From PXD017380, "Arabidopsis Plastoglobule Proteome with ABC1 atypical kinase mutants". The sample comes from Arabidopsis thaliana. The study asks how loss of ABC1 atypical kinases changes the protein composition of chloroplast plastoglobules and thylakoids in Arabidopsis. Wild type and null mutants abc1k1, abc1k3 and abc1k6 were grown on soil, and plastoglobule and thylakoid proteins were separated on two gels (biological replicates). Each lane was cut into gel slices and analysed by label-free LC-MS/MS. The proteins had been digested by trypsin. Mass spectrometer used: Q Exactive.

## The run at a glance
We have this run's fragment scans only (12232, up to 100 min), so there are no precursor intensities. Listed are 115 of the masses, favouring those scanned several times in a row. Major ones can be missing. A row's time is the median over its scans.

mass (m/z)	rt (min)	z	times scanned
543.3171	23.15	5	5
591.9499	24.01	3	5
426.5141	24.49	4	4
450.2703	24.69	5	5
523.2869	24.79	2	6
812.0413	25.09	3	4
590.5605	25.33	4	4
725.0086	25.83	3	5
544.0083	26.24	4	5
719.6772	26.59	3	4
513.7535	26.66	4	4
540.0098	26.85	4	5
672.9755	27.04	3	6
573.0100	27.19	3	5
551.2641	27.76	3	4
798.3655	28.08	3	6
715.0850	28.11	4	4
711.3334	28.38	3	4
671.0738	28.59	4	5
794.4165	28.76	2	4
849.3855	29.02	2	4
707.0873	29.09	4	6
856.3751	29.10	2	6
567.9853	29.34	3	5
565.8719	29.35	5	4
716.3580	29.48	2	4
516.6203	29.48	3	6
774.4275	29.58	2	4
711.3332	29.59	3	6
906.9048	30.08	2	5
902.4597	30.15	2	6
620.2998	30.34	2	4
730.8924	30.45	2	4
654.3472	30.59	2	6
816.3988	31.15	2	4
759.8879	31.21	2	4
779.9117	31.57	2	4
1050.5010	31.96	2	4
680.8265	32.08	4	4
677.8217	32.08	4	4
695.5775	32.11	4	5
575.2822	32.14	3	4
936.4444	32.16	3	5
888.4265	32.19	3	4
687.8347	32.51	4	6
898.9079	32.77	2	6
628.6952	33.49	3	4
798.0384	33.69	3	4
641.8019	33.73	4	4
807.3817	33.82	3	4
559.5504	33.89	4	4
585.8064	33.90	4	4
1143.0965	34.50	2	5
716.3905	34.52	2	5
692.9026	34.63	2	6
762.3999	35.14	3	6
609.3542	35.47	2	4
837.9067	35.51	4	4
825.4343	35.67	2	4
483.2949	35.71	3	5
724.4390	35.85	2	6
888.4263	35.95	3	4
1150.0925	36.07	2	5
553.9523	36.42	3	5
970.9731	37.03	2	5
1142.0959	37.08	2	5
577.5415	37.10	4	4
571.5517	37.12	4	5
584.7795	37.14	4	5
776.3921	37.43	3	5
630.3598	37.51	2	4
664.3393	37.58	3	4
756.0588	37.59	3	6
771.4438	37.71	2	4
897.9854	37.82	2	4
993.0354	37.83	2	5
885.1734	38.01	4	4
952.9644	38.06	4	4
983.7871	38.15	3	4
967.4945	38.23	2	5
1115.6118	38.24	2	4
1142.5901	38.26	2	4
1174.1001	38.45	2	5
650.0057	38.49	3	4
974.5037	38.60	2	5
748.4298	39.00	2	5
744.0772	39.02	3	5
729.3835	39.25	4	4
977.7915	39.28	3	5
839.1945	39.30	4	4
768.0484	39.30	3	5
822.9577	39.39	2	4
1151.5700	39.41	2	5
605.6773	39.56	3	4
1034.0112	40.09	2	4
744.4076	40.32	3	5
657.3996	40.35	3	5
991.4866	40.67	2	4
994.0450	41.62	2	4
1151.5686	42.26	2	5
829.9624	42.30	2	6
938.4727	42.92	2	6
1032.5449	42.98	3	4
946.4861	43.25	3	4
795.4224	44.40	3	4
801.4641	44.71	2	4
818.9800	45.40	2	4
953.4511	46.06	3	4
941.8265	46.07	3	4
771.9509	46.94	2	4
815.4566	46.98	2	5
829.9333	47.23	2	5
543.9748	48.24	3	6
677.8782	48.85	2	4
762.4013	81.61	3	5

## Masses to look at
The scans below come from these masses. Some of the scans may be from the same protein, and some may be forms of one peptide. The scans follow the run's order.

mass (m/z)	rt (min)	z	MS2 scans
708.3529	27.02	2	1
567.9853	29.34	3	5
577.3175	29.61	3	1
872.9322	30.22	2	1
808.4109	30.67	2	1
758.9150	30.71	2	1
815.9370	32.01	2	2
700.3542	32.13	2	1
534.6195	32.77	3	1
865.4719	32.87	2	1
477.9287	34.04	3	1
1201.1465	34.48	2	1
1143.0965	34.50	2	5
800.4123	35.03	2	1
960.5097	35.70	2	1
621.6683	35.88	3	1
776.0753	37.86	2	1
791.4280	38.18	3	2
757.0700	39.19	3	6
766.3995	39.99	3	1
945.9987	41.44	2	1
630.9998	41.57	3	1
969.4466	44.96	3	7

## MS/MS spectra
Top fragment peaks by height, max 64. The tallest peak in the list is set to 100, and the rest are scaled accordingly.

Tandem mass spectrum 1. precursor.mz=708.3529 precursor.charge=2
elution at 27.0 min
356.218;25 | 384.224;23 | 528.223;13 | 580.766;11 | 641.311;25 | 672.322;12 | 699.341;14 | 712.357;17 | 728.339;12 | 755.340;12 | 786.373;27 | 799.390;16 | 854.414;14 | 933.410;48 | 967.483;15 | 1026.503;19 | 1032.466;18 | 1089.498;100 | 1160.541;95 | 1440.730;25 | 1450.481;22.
Candidate: VGVAGVM(+15.99)SHISTGGGA
Conf.: very likely, 90%
Protein: Phosphoglycerate kinase 1, chloroplastic (PGK1, Q9LD57) (or a close relative)
Fragment matches: b5 (384.224) | y13²⁺ (580.766) | y8 (699.341) | y9 (786.373) | b9 (854.414) | y10 (933.410) | y11 (1032.466) | y12 (1089.498) | y13 (1160.541)

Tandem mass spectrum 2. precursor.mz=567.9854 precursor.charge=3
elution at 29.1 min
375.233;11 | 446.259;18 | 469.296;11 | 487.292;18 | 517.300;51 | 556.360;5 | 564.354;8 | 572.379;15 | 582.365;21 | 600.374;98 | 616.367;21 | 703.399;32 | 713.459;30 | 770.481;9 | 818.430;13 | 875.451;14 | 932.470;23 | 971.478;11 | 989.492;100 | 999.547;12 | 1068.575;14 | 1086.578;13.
Candidate: KGVTTIIGGGDSVAAVEK
Conf.: near certain, 99%
Protein: Phosphoglycerate kinase 1, chloroplastic (PGK1, Q9LD57) (or a close relative)
Fragment matches: y4 (446.259) | b5 (487.292) | y5 (517.300) | a6 (572.379) | b6-H2O (582.365) | b6 (600.374) | y6 (616.367) | y7 (703.399) | b7 (713.459) | b8 (770.481) | y8 (818.430) | y9 (875.451) | y10 (932.470) | y11-H2O (971.478) | y11 (989.492) | b11 (999.547) | b12-H2O (1068.575) | b12 (1086.578)

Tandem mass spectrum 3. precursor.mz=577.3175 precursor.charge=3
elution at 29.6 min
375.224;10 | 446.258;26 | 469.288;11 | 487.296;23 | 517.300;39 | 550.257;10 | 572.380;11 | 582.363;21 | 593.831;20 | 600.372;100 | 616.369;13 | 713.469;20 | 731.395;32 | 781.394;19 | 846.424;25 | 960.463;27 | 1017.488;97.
Compared with scan 2, this peptide measures about 28.00 Da heavier. Shared peaks include that scan's b5, b6, y4, y5 and y6. Moved by the same mass: scan 2's y7 to 731.395, y8 to 846.424, y10 to 960.463, y11 to 1017.488.
Candidate: KGVTTIIGGGDS(+27.99)VAAVEK
Conf.: very likely, 90%
Protein: Phosphoglycerate kinase 1, chloroplastic (PGK1, Q9LD57) (or a close relative)
Fragment matches: y3 (375.224) | y4 (446.258) | b5 (487.296) | y5 (517.300) | a6 (572.380) | b6-H2O (582.363) | b6 (600.372) | y6 (616.369) | y7 (731.395) | y8 (846.424) | y10 (960.463) | y11 (1017.488)

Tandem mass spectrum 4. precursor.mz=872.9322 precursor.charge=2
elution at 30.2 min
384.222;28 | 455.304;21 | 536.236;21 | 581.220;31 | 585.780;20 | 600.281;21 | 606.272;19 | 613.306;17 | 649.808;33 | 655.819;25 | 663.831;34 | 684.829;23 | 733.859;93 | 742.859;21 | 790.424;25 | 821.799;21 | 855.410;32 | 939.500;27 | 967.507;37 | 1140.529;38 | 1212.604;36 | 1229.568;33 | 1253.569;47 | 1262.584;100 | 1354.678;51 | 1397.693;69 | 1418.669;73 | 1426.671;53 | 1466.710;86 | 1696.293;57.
Compared with scan 1, this peptide measures about 329.16 Da heavier. Recurring here: scan 1's b5. Shifted by that mass: scan 1's y10 to 1262.584 (y13 here), y12 to 1418.669 (y15 here).
Candidate: VGVAGVM(+15.99)SHISTGGGASLE
Conf.: very likely, 85%
Alternatives: VGVAGVMSH(+15.99)ISTGGGASLE [long shot, 5%]
Protein: Phosphoglycerate kinase 1, chloroplastic (PGK1, Q9LD57) (or a close relative)
Fragment matches under the best match: b5 (384.222) | b15²⁺ (663.831) | b17-H2O²⁺ (733.859) | b17²⁺ (742.859) | b9-CH4SO (790.424) | b10 (967.507) | b13 (1212.604) | y13 (1262.584) | b16 (1397.693) | y15 (1418.669) | b17-H2O (1466.710)

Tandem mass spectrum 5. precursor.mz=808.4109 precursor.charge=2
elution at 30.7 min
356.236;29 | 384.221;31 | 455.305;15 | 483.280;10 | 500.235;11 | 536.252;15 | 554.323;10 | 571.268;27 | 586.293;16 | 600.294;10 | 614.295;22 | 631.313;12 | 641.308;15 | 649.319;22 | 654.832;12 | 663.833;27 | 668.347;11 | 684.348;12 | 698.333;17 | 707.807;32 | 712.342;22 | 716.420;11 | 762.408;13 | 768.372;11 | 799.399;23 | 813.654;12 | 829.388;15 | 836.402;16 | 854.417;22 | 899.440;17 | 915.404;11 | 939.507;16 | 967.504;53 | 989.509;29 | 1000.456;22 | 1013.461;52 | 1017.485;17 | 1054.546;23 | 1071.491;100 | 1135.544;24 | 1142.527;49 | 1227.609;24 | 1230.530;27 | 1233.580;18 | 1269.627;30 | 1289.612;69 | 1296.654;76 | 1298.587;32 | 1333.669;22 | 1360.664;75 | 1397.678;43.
Compared with scan 4, the neutral mass is about 129.04 Da lighter. Shared peaks include that scan's b5, b10, b15²⁺ and b16. Moved by the same mass: that scan's y15 to 1289.612 (y14 here).
Candidate: VGVAGVM(+15.99)SHISTGGGASL
Conf.: very likely, 95%
Alternatives: VGVAGVMSH(+15.99)ISTGGGASL [long shot, 5%]
Protein: Phosphoglycerate kinase 1, chloroplastic (PGK1, Q9LD57) (or a close relative)
Fragment matches under the best match: b5 (384.221) | y8-H2O (631.313) | y8 (649.319) | b15-H2O²⁺ (654.832) | b15²⁺ (663.833) | y9 (762.408) | p-H2O²⁺ (799.399) | b9-H2O (836.402) | b9 (854.417) | a10 (939.507) | b10 (967.504) | b11 (1054.546) | b14 (1269.627) | y14 (1289.612) | y15-CH4SO (1296.654) | y15 (1360.664) | b16 (1397.678)

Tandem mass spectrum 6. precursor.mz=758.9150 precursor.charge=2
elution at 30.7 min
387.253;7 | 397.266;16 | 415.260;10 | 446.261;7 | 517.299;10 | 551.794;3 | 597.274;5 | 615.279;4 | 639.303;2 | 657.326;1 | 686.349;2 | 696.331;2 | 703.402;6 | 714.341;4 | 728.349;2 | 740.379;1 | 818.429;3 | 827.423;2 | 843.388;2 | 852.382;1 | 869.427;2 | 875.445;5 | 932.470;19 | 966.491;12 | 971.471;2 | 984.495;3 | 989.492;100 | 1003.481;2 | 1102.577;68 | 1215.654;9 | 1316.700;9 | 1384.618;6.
Compared with scan 2, this peptide measures about 185.12 Da lighter. The peaks in common include scan 2's y4, y5, y7, y8, y9, y10 and y11. Shifted by that mass: that scan's b6 to 415.260 (b4 here).
Candidate: VTTIIGGGDSVAAVEK
Conf.: near certain, 99%
Protein: Phosphoglycerate kinase 1, chloroplastic (PGK1, Q9LD57) (or a close relative)
Fragment matches: b4 (415.260) | y4 (446.261) | y5 (517.299) | y12²⁺ (551.794) | y7 (703.402) | y8 (818.429) | y9 (875.445) | y10 (932.470) | y11-H2O (971.471) | y11 (989.492) | y12 (1102.577) | y13 (1215.654) | y14 (1316.700)

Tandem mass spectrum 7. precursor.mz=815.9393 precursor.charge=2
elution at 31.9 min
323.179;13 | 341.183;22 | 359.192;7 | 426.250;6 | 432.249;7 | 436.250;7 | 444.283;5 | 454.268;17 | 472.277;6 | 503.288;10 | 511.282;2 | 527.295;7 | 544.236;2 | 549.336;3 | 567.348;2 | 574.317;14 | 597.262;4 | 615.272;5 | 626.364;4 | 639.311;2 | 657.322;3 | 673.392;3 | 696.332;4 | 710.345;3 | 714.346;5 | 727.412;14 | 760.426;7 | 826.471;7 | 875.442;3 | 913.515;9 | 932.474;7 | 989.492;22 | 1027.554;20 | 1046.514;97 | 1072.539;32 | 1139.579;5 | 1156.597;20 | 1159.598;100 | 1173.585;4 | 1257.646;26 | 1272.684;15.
Candidate: GVTTIIGGGDSVAAVE(+57.02)K
Conf.: toss-up, 40%
Alternatives: GVTTIIGGGDSVAAVEK(+57.02) [long shot, 30%]
Protein: Phosphoglycerate kinase 1, chloroplastic (PGK1, Q9LD57) (or a close relative), if the peptide is right
Fragment matches under the best match: b4-H2O (341.183) | b4 (359.192) | y3 (432.249) | a5 (444.283) | b5-H2O (454.268) | b5 (472.277) | y4 (503.288) | b6-H2O (567.348) | y5 (574.317) | y6 (673.392) | y7 (760.426) | y8 (875.442) | y9 (932.474) | y10 (989.492) | y11 (1046.514) | y12 (1159.598) | y13 (1272.684)

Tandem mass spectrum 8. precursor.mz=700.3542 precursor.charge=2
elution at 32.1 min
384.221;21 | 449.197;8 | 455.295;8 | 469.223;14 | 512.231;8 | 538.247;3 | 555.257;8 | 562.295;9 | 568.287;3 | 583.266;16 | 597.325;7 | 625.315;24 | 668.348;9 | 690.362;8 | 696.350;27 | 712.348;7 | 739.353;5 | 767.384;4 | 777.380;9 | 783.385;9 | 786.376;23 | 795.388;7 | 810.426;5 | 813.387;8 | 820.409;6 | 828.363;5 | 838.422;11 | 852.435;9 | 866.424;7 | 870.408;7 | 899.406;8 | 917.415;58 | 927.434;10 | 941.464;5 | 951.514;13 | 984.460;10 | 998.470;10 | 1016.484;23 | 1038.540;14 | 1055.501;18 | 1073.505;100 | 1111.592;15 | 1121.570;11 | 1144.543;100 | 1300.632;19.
Compared with scan 1, this peptide measures about 16.00 Da lighter. Recurring here: scan 1's b5 and y9. Moved by the same mass: scan 1's b9 to 838.422, y10 to 917.415, y11 to 1016.484, y12 to 1073.505, y13 to 1144.543.
Candidate: VGVAGVMSHISTGGGA
Conf.: near certain, 99%
Protein: Phosphoglycerate kinase 1, chloroplastic (PGK1, Q9LD57) (or a close relative)
Fragment matches: b5 (384.221) | y6 (449.197) | int. MSHI (469.223) | y9 (786.376) | a9 (810.426) | b9-H2O (820.409) | b9 (838.422) | y10-H2O (899.406) | y10 (917.415) | b10 (951.514) | y11-H2O (998.470) | y11 (1016.484) | b11 (1038.540) | y12-H2O (1055.501) | y12 (1073.505) | b12-H2O (1121.570) | y13 (1144.543) | y15 (1300.632)

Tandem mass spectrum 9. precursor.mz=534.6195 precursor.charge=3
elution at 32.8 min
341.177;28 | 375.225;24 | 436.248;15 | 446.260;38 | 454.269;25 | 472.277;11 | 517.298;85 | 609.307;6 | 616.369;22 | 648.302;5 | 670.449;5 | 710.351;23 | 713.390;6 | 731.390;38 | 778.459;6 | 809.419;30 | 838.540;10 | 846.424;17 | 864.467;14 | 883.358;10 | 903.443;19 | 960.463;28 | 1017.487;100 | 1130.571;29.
Relative to scan 3, the neutral mass is about 128.09 Da lighter. Recurring here: scan 3's y3, y4, y5, y6, y7, y8, y10 and y11. Shifted by that mass: scan 3's b6 to 472.277 (b5 here).
Candidate: GVTTIIGGGDS(+27.99)VAAVEK
Conf.: very likely, 90%
Protein: Phosphoglycerate kinase 1, chloroplastic (PGK1, Q9LD57) (or a close relative)
Fragment matches: b4-H2O (341.177) | y3 (375.225) | y4 (446.260) | b5-H2O (454.269) | b5 (472.277) | y5 (517.298) | y6 (616.369) | y7-H2O (713.390) | y7 (731.390) | y8 (846.424) | y9 (903.443) | y10 (960.463) | y11 (1017.487) | y12 (1130.571)

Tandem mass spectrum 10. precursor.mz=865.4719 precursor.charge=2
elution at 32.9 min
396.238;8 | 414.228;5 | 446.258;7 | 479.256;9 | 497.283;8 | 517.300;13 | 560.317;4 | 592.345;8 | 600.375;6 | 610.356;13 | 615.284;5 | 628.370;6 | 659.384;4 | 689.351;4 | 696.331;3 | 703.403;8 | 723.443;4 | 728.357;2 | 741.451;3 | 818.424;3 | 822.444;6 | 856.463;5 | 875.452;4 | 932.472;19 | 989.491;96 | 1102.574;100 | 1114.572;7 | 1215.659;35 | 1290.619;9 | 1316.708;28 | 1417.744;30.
Against scan 2, this peptide measures about 27.99 Da heavier. Shared peaks include scan 2's y4, y5, y7, y8, y9, y10 and y11. Shifted by that mass: that scan's b6 to 628.370, b7 to 741.451, b12 to 1114.572.
Candidate: K(+27.99)GVTTIIGGGDSVAAVEK
Conf.: toss-up, 55%
Alternatives: (+27.99)-KGVTTIIGGGDSVAAVEK [long shot, 35%]
Protein: Phosphoglycerate kinase 1, chloroplastic (PGK1, Q9LD57) (or a close relative)
Fragment matches under the best match: b4 (414.228) | y4 (446.258) | y5 (517.300) | a6 (600.375) | b6-H2O (610.356) | b6 (628.370) | y7 (703.403) | b7-H2O (723.443) | b7 (741.451) | y8 (818.424) | p-H2O²⁺ (856.463) | y9 (875.452) | y10 (932.472) | y11 (989.491) | y12 (1102.574) | b12 (1114.572) | y13 (1215.659) | y14 (1316.708) | y15 (1417.744)

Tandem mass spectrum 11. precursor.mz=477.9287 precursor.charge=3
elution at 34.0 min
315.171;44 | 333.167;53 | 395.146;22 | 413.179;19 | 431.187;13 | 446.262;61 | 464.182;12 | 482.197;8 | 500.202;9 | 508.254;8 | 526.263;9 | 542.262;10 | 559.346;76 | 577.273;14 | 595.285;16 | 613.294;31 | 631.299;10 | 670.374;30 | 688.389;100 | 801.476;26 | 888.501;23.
Candidate: ISTGGGASLELLEGK
Conf.: very likely, 90%
Protein: Phosphoglycerate kinase 1, chloroplastic (PGK1, Q9LD57) (or a close relative)
Fragment matches: y3-H2O (315.171) | y4 (446.262) | b7-H2O (526.263) | y5 (559.346) | b8-H2O (613.294) | b8 (631.299) | y6-H2O (670.374) | y6 (688.389) | y7 (801.476) | y8 (888.501)

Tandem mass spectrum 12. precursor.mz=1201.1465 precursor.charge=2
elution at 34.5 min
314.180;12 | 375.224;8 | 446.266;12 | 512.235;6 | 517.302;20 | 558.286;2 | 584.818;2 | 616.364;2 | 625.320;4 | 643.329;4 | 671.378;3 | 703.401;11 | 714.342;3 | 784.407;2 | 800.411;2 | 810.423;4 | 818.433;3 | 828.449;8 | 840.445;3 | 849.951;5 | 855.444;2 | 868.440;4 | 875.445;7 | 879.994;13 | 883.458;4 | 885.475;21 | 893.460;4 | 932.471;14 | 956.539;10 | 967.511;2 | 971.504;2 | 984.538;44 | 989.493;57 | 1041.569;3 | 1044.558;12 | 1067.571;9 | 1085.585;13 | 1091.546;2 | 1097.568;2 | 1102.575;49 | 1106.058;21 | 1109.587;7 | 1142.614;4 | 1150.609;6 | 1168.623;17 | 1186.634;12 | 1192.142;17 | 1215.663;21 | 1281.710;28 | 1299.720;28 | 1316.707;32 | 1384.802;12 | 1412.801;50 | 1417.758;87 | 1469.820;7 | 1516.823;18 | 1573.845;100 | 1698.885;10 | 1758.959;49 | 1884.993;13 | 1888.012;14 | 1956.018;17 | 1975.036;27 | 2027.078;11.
Against scan 2, this peptide measures about 699.34 Da heavier. Recurring here: scan 2's y4, y5, y6, y7, y8, y9, y10 and y11. Shifted by that mass: that scan's b5 to 1186.634 (b11 here), b6 to 1299.720 (b12 here), b7 to 1412.801 (b13 here), b8 to 1469.820 (b14 here), b11 to 1698.885 (b17 here).
Candidate: LAELSEK(+57.02)GVTTIIGGGDSVAAVEK
Conf.: very likely, 90%
Protein: Phosphoglycerate kinase 1, chloroplastic (PGK1, Q9LD57)
Fragment matches: y3 (375.224) | y4 (446.266) | y5 (517.302) | y6 (616.364) | b6-H2O (625.320) | b6 (643.329) | y7 (703.401) | y8-H2O (800.411) | y8 (818.433) | b7 (828.449) | b17²⁺ (849.951) | b8-NH3 (868.440) | y9 (875.445) | y18²⁺ (879.994) | b8 (885.475) | b18²⁺ (893.460) | y10 (932.471) | a9 (956.539) | b9-NH3 (967.511) | b9 (984.538) | y11 (989.493) | y21²⁺ (1044.558) | b10-H2O (1067.571) | b10 (1085.585) | y12 (1102.575) | b11-H2O (1168.623) | b11 (1186.634) | p-H2O²⁺ (1192.142) | y13 (1215.663) | b12-H2O (1281.710) | b12 (1299.720) | y14 (1316.707) | a13 (1384.802) | b13 (1412.801) | y15 (1417.758) | b14 (1469.820) | y16 (1516.823) | y17 (1573.845) | b17 (1698.885) | y18 (1758.959) | b19 (1884.993) | y19 (1888.012) | b20 (1956.018) | y20 (1975.036) | b21 (2027.078)

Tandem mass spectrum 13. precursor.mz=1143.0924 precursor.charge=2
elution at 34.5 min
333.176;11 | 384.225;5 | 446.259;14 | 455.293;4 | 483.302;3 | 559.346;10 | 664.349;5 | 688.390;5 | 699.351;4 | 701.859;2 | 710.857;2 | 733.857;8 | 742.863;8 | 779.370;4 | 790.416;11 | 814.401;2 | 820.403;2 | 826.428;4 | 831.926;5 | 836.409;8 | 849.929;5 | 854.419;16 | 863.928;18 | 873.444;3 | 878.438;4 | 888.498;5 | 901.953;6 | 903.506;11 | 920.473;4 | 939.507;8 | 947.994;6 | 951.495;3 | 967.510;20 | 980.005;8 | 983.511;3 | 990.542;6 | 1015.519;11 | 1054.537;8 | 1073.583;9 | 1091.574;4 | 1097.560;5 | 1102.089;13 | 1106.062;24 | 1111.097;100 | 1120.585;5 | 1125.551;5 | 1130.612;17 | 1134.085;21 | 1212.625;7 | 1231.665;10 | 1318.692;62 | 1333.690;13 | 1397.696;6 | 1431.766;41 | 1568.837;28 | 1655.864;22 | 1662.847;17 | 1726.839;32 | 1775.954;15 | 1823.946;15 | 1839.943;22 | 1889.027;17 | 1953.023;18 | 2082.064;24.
Compared with scan 4, this peptide measures about 540.32 Da heavier. Recurring here: scan 4's b5, b10, b13, b16 and b17²⁺.
Candidate: VGVAGVM(+15.99)SHISTGGGASLELLEGK
Conf.: near certain, 99%
Protein: Phosphoglycerate kinase 1, chloroplastic (PGK1, Q9LD57) (or a close relative)
Fragment matches: y3 (333.176) | b5 (384.225) | y4 (446.259) | b6 (483.302) | y5 (559.346) | y6 (688.390) | b16²⁺ (699.351) | b17-H2O²⁺ (733.857) | b17²⁺ (742.863) | a9 (826.428) | b9-H2O (836.409) | b9 (854.419) | b19²⁺ (863.928) | y8 (888.498) | y18²⁺ (901.953) | b10-CH4SO (903.506) | b20²⁺ (920.473) | a10 (939.507) | y19²⁺ (951.495) | b10 (967.510) | y20²⁺ (980.005) | b11-CH4SO (990.542) | y21²⁺ (1015.519) | b11 (1054.537) | y11 (1073.583) | p-CH4SO²⁺ (1111.097) | y12 (1130.612) | p-H2O²⁺ (1134.085) | b13 (1212.625) | y13 (1231.665) | y14 (1318.692) | b16-CH4SO (1333.690) | b16 (1397.696) | y15 (1431.766) | y16 (1568.837) | y17 (1655.864) | b19-CH4SO (1662.847) | b19 (1726.839) | b20 (1839.943) | b21-CH4SO (1889.027) | b21 (1953.023) | b22 (2082.064)

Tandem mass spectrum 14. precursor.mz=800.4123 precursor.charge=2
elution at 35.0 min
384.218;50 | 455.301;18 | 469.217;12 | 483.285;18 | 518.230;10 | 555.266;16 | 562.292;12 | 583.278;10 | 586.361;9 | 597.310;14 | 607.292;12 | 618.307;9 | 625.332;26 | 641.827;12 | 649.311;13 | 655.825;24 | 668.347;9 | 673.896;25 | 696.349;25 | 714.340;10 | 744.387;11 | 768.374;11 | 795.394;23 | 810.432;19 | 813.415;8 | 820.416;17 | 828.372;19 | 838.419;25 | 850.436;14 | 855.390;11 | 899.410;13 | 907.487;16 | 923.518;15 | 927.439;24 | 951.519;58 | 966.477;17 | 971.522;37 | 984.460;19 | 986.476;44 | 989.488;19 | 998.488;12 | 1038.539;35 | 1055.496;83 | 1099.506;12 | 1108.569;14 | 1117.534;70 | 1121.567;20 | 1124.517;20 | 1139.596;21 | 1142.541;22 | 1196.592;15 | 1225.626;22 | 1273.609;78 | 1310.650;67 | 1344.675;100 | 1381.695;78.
Against scan 5, this peptide measures about 16.00 Da lighter. Recurring here: that scan's b5 and y8. Moved by the same mass, divided by the ion's charge: scan 5's b9 to 838.419, b10 to 951.519, b11 to 1038.539, b15²⁺ to 655.825, b16 to 1381.695.
Candidate: VGVAGVMSHISTGGGASL
Conf.: near certain, 99%
Protein: Phosphoglycerate kinase 1, chloroplastic (PGK1, Q9LD57) (or a close relative)
Fragment matches: b5 (384.218) | int. MSHI (469.217) | b6 (483.285) | y7 (562.292) | b14-H2O²⁺ (618.307) | y8 (649.311) | b15²⁺ (655.825) | y9-H2O (744.387) | a9 (810.432) | b9-H2O (820.416) | b9 (838.419) | b10 (951.519) | y11 (986.476) | b11 (1038.539) | y12-H2O (1099.506) | y12 (1117.534) | b12-H2O (1121.567) | b12 (1139.596) | b13 (1196.592) | y14 (1273.609) | b15 (1310.650) | y15 (1344.675) | b16 (1381.695)

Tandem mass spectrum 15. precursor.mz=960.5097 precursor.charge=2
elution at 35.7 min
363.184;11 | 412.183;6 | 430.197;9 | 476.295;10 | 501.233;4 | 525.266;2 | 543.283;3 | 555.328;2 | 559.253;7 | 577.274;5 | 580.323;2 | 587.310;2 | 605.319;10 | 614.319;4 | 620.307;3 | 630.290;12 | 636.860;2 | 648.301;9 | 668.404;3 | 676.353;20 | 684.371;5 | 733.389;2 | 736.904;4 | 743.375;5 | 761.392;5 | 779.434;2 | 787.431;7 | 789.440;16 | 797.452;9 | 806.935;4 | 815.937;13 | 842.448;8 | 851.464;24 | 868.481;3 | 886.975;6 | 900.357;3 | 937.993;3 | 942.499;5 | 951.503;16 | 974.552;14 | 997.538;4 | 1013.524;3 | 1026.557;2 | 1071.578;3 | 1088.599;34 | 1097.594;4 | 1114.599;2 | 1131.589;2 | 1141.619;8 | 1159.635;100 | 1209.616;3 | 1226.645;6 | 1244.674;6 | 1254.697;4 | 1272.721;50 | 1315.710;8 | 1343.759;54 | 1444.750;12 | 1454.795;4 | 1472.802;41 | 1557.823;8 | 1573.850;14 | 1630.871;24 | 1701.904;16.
Candidate: FAAGTEAIANK(+57.02)LAELSEK
Conf.: very likely, 90%
Protein: Phosphoglycerate kinase 1, chloroplastic (PGK1, Q9LD57)
Fragment matches: y3 (363.184) | b6-H2O (559.253) | y10²⁺ (580.323) | y5-H2O (587.310) | y5 (605.319) | b12-NH3²⁺ (614.319) | a7 (620.307) | b7-H2O (630.290) | y11²⁺ (636.860) | b7 (648.301) | y6 (676.353) | a8 (733.389) | y13²⁺ (736.904) | b8-H2O (743.375) | b8 (761.392) | y14²⁺ (787.431) | y7 (789.440) | y15-H2O²⁺ (806.935) | y15²⁺ (815.937) | y16-H2O²⁺ (842.448) | y16²⁺ (851.464) | y17²⁺ (886.975) | p-H2O²⁺ (951.503) | y8 (974.552) | y9-NH3 (1071.578) | y9 (1088.599) | b11 (1131.589) | y10-H2O (1141.619) | y10 (1159.635) | b12-H2O (1226.645) | b12 (1244.674) | y11-H2O (1254.697) | y11 (1272.721) | b13 (1315.710) | y12 (1343.759) | b14 (1444.750) | y13-H2O (1454.795) | y13 (1472.802) | b15 (1557.823) | y14 (1573.850) | y15 (1630.871) | y16 (1701.904)

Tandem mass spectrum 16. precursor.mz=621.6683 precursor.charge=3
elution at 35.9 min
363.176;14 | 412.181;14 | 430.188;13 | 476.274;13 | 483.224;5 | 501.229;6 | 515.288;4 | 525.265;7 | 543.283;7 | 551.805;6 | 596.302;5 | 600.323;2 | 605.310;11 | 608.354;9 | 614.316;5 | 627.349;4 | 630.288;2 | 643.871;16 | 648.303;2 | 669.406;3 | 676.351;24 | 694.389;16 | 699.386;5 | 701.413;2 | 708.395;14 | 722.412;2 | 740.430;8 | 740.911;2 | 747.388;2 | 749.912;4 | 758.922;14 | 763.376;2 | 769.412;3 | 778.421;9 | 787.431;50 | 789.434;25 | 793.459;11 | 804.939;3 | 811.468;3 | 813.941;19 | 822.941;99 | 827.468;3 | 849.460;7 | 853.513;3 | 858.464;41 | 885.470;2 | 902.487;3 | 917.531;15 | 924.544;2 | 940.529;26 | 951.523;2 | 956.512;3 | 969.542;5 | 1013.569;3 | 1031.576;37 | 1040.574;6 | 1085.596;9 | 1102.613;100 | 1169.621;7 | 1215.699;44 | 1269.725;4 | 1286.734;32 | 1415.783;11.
Against scan 15, this peptide measures about 57.02 Da lighter. The peaks in common include scan 15's b7, y5, y6 and y7. Moved by the same mass, divided by the ion's charge: scan 15's y8 to 917.531, y9 to 1031.576, y10 to 1102.613, y10²⁺ to 551.805, y11 to 1215.699.
Candidate: FAAGTEAIANKLAELSEK
Conf.: near certain, 99%
Protein: Phosphoglycerate kinase 1, chloroplastic (PGK1, Q9LD57)
Fragment matches: y4 (476.274) | y10²⁺ (551.805) | y5 (605.310) | y11²⁺ (608.354) | b7-H2O (630.288) | y12²⁺ (643.871) | b7 (648.303) | y6 (676.351) | y13-H2O²⁺ (699.386) | y13²⁺ (708.395) | y14-H2O²⁺ (749.912) | y14²⁺ (758.922) | y15-H2O²⁺ (778.421) | y15²⁺ (787.431) | y7 (789.434) | y16-H2O²⁺ (813.941) | y16²⁺ (822.941) | y17-H2O²⁺ (849.460) | y17²⁺ (858.464) | y8 (917.531) | y9-H2O (1013.569) | y9 (1031.576) | y10-NH3 (1085.596) | y10 (1102.613) | b12-H2O (1169.621) | y11 (1215.699) | y12-NH3 (1269.725) | y12 (1286.734) | y13 (1415.783)

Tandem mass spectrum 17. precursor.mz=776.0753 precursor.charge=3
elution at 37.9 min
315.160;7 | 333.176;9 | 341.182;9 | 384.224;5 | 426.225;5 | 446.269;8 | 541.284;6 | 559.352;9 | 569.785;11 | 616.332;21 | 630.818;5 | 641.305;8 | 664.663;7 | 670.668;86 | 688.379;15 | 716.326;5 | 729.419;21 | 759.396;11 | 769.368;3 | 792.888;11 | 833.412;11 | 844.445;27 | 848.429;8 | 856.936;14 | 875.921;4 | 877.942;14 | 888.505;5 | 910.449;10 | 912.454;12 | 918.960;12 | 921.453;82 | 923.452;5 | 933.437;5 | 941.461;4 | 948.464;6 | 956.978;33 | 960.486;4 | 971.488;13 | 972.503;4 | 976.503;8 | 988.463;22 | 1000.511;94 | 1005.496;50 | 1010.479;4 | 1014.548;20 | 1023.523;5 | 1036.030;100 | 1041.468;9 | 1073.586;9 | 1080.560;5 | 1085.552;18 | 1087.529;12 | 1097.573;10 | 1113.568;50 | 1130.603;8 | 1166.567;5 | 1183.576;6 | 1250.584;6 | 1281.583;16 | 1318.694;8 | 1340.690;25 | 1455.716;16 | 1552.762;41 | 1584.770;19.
Against scan 13, this peptide measures about 41.03 Da heavier. The peaks in common include scan 13's y3, y4, y5, y6, y8, y11, y12 and y14. Shifted by that mass, divided by the ion's charge: that scan's y20²⁺ to 1000.511, y21²⁺ to 1036.030.
Candidate: VGVAGVMSH(+57.02)ISTGGGASLELLEGK
Conf.: likely, 70%
Protein: Phosphoglycerate kinase 1, chloroplastic (PGK1, Q9LD57) (or a close relative), if the peptide is right
Fragment matches: y3 (333.176) | b5 (384.224) | y4 (446.269) | y5 (559.352) | y13²⁺ (616.332) | y6 (688.379) | y17-NH3²⁺ (848.429) | y17²⁺ (856.936) | y8 (888.505) | y20²⁺ (1000.511) | y21²⁺ (1036.030) | y11 (1073.586) | y22²⁺ (1085.552) | y12-NH3 (1113.568) | y12 (1130.603) | y14 (1318.694)

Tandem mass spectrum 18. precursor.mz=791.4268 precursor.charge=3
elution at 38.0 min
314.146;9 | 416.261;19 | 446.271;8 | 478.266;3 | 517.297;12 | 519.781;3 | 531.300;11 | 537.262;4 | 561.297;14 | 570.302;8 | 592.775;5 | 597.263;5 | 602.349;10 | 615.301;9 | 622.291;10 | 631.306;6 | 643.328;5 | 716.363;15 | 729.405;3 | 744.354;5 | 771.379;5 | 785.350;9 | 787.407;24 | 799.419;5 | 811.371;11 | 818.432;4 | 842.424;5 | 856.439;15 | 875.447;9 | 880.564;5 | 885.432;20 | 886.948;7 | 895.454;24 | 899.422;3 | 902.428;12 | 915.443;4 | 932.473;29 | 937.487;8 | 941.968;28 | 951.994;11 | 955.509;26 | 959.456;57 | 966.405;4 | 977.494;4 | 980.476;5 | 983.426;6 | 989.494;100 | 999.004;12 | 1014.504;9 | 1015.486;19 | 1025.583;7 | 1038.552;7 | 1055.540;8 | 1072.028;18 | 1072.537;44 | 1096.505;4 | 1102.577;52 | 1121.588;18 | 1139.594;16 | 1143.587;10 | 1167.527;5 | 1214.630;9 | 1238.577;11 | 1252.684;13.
Candidate: LAELSEK(+27.99)GVTTIIGGGDSVAAVEK
Conf.: toss-up, 40%
Protein: Phosphoglycerate kinase 1, chloroplastic (PGK1, Q9LD57), if the peptide is right
Fragment matches: b9²⁺ (478.266) | y5 (517.297) | b10-H2O²⁺ (519.781) | b11-H2O²⁺ (570.302) | b6 (643.328) | b7 (799.419) | y8 (818.432) | b8 (856.439) | y9 (875.447) | y10-NH3 (915.443) | y10 (932.473) | b9-H2O (937.487) | b9 (955.509) | y11 (989.494) | b10-H2O (1038.552) | y12 (1102.577) | y23-NH3²⁺ (1121.588) | b11-H2O (1139.594) | b12-H2O (1252.684)

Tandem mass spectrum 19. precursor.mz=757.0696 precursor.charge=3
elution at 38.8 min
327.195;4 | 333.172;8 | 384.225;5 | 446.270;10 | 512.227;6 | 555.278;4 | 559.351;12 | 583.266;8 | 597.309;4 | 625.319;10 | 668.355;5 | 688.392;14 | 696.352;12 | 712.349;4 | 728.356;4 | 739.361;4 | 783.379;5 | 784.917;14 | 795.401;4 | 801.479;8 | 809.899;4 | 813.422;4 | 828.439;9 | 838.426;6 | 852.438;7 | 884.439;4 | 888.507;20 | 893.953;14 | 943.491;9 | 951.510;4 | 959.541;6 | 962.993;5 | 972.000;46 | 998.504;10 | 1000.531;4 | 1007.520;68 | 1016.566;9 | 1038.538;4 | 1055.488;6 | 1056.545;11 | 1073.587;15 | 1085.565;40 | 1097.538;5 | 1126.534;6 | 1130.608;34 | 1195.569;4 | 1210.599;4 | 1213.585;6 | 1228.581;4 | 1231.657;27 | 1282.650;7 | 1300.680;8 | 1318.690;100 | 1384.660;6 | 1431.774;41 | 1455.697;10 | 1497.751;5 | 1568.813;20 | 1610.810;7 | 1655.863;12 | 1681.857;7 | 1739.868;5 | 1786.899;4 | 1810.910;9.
Compared with scan 13, this peptide measures about 15.98 Da lighter. Shared peaks include that scan's y6, y8, y11, y12, y13, y14, y15 and y17. Shifted by that mass, divided by the ion's charge: that scan's b9 to 838.426, b10 to 951.510, b11 to 1038.538, y18²⁺ to 893.953, y19²⁺ to 943.491.
Candidate: VGVAGVMSHISTGGGASLELLEGK
Conf.: near certain, 99%
Protein: Phosphoglycerate kinase 1, chloroplastic (PGK1, Q9LD57) (or a close relative)
Fragment matches: b5 (384.225) | y5 (559.351) | y6 (688.392) | y16²⁺ (784.917) | y7 (801.479) | y17²⁺ (828.439) | b9 (838.426) | y8 (888.507) | y18²⁺ (893.953) | y19²⁺ (943.491) | b10 (951.510) | y9 (959.541) | y20-H2O²⁺ (962.993) | y20²⁺ (972.000) | y21²⁺ (1007.520) | y10 (1016.566) | b11 (1038.538) | y11 (1073.587) | y23²⁺ (1085.565) | y12 (1130.608) | y13 (1231.657) | y14-H2O (1300.680) | y14 (1318.690) | y15 (1431.774) | y17 (1655.863) | y18 (1786.899)

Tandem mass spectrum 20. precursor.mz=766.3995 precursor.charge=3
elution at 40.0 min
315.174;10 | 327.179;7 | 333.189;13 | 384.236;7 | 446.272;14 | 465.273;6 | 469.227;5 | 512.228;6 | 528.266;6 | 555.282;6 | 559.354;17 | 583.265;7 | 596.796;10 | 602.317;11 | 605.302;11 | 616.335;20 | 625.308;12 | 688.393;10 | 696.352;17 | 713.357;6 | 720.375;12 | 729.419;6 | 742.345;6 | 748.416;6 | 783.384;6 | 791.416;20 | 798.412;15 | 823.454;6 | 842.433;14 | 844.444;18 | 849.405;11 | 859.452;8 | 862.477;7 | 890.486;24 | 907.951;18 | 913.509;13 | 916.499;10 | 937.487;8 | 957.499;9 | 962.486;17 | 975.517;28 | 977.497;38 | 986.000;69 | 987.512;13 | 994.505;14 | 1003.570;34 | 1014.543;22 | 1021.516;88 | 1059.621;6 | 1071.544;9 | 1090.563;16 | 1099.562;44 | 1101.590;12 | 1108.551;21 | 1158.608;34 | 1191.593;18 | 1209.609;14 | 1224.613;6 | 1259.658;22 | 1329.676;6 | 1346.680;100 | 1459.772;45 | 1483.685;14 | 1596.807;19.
Relative to scan 19, the neutral mass is about 27.99 Da heavier. Shared peaks include scan 19's y5 and y6. Shifted by that mass: that scan's y8 to 916.499, y11 to 1101.590, y12 to 1158.608, y13 to 1259.658, y14 to 1346.680.
Candidate: VGVAGVMSHISTGGGAS(+27.99)LELLEGK
Conf.: very likely, 85%
Protein: Phosphoglycerate kinase 1, chloroplastic (PGK1, Q9LD57) (or a close relative)
Fragment matches: b6-H2O (465.273) | int. MSHI (469.227) | y5 (559.354) | y6 (688.393) | y17²⁺ (842.433) | y18²⁺ (907.951) | y8 (916.499) | y19²⁺ (957.499) | y20-NH3²⁺ (977.497) | y20²⁺ (986.000) | y21²⁺ (1021.516) | y23-H2O²⁺ (1090.563) | y23²⁺ (1099.562) | y11 (1101.590) | y12 (1158.608) | y13 (1259.658) | y14-NH3 (1329.676) | y14 (1346.680) | y15 (1459.772) | y16 (1596.807)

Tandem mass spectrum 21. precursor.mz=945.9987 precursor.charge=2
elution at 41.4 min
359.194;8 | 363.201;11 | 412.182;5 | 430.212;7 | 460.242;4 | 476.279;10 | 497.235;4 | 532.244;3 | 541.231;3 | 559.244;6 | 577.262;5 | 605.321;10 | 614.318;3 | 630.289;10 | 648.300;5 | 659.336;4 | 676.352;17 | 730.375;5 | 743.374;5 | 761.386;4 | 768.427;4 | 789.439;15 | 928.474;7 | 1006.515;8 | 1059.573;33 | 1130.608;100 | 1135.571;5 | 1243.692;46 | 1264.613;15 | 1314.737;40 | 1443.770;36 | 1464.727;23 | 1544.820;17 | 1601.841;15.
Compared with scan 16, this peptide measures about 28.00 Da heavier. Shared peaks include scan 16's b7, y4, y5, y6 and y7. Moved by the same mass: scan 16's y9 to 1059.573, y10 to 1130.608, y11 to 1243.692, y12 to 1314.737, y13 to 1443.770.
Candidate: FAAGTEAIANK(+27.99)LAELSEK
Conf.: very likely, 90%
Protein: Phosphoglycerate kinase 1, chloroplastic (PGK1, Q9LD57)
Fragment matches: b5-H2O (430.212) | y4 (476.279) | b6 (577.262) | y5 (605.321) | b7-H2O (630.289) | b7 (648.300) | y6 (676.352) | b8-H2O (743.374) | b8 (761.386) | y7 (789.439) | y9 (1059.573) | y10 (1130.608) | y11 (1243.692) | y12 (1314.737) | y13 (1443.770) | y14 (1544.820) | y15 (1601.841)

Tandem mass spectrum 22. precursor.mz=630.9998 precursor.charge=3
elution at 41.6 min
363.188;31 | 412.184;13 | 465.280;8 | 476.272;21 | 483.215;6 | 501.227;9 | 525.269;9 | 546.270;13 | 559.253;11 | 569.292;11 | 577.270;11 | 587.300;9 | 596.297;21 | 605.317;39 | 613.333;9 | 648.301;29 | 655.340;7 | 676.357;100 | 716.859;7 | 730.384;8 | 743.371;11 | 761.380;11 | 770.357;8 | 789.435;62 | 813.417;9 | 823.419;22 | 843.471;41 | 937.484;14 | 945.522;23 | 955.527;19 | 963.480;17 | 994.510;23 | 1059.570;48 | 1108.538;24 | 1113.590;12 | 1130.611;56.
The same neutral mass as scan 21, in a different charge state and at about the same time. Shared peaks include scan 21's b7, b8, y4, y5, y6, y7, y9 and y10.
Candidate: FAAGTEAIANK(+27.99)LAELSEK
Conf.: very likely, 90%
Protein: Phosphoglycerate kinase 1, chloroplastic (PGK1, Q9LD57)
Fragment matches: y3 (363.188) | y4 (476.272) | b6-H2O (559.253) | b6 (577.270) | y5-H2O (587.300) | y5 (605.317) | b7 (648.301) | y6 (676.357) | b8-H2O (743.371) | b8 (761.380) | y7 (789.435) | y8 (945.522) | y9 (1059.570) | y10-NH3 (1113.590) | y10 (1130.611)

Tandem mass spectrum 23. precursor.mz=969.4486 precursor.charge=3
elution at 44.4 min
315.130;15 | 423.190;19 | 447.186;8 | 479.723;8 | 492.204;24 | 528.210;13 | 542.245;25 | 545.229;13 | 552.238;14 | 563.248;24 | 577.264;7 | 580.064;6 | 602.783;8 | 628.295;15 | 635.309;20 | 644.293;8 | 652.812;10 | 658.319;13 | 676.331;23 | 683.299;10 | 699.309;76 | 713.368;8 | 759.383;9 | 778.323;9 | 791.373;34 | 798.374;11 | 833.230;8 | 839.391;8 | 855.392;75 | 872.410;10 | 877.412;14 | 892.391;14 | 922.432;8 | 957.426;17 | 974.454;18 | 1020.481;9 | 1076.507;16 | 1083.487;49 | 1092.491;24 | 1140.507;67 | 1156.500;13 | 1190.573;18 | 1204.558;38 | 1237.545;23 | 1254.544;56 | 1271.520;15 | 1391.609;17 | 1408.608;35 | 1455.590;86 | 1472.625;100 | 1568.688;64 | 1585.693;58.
Candidate: TFNEALDTTQTVIW(+31.99)NGPMGVFEM(+15.99)EK
Conf.: very likely, 90%
Protein: Phosphoglycerate kinase 1, chloroplastic (PGK1, Q9LD57)
Fragment matches: int. NEA (315.130) | y3 (423.190) | b4 (492.204) | y9²⁺ (542.245) | b5-H2O (545.229) | y4 (552.238) | b5 (563.248) | b6-H2O (658.319) | b6 (676.331) | y5 (699.309) | y6 (798.374) | y7 (855.392) | b8 (892.391) | y8-CH4SO (922.432) | y16²⁺ (957.426) | y10-CH4SO (1076.507) | y9 (1083.487) | y10 (1140.507) | b11-H2O (1204.558) | y11-NH3 (1237.545) | y11 (1254.544) | y12-NH3 (1455.590) | y12 (1472.625) | y13-NH3 (1568.688) | y13 (1585.693)

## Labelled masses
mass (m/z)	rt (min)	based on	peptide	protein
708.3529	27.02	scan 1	VGVAGVM(+15.99)SHISTGGGA	PGK1 (or a close relative)
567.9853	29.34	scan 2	KGVTTIIGGGDSVAAVEK	PGK1 (or a close relative)
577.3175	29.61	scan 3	KGVTTIIGGGDS(+27.99)VAAVEK	PGK1 (or a close relative)
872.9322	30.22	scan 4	VGVAGVM(+15.99)SHISTGGGASLE (site uncertain)	PGK1 (or a close relative)
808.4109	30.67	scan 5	VGVAGVM(+15.99)SHISTGGGASL (site uncertain)	PGK1 (or a close relative)
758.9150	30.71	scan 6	VTTIIGGGDSVAAVEK	PGK1 (or a close relative)
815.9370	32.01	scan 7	GVTTIIGGGDSVAAVE(+57.02)K (only a guess)	PGK1 (or a close relative), if the peptide is right
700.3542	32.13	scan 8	VGVAGVMSHISTGGGA	PGK1 (or a close relative)
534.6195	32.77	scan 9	GVTTIIGGGDS(+27.99)VAAVEK	PGK1 (or a close relative)
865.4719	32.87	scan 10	K(+27.99)GVTTIIGGGDSVAAVEK (site uncertain)	PGK1 (or a close relative)
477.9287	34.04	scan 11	ISTGGGASLELLEGK	PGK1 (or a close relative)
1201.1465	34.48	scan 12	LAELSEK(+57.02)GVTTIIGGGDSVAAVEK	PGK1
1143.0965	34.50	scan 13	VGVAGVM(+15.99)SHISTGGGASLELLEGK	PGK1 (or a close relative)
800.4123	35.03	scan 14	VGVAGVMSHISTGGGASL	PGK1 (or a close relative)
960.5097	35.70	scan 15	FAAGTEAIANK(+57.02)LAELSEK	PGK1
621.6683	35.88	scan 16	FAAGTEAIANKLAELSEK	PGK1
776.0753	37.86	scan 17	VGVAGVMSH(+57.02)ISTGGGASLELLEGK (uncertain)	PGK1 (or a close relative), if the peptide is right
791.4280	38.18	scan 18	LAELSEK(+27.99)GVTTIIGGGDSVAAVEK (only a guess)	PGK1, if the peptide is right
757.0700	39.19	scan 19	VGVAGVMSHISTGGGASLELLEGK	PGK1 (or a close relative)
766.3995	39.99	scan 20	VGVAGVMSHISTGGGAS(+27.99)LELLEGK	PGK1 (or a close relative)
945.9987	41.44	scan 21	FAAGTEAIANK(+27.99)LAELSEK	PGK1
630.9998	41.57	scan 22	FAAGTEAIANK(+27.99)LAELSEK	PGK1
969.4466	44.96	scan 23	TFNEALDTTQTVIW(+31.99)NGPMGVFEM(+15.99)EK	PGK1

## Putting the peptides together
- Scans 1, 2, 3, 4, 5, 6, 8, 9, 10, 11, 12, 13, 14, 15, 16, 19, 20, 21, 22 and 23: 11 peptides of Phosphoglycerate kinase 1, chloroplastic (PGK1, Q9LD57). These scans cover residues 382-465 of its 481 residues. 8 of the peptides could also come from a close relative. Scans 7, 17 and 18 may belong here too.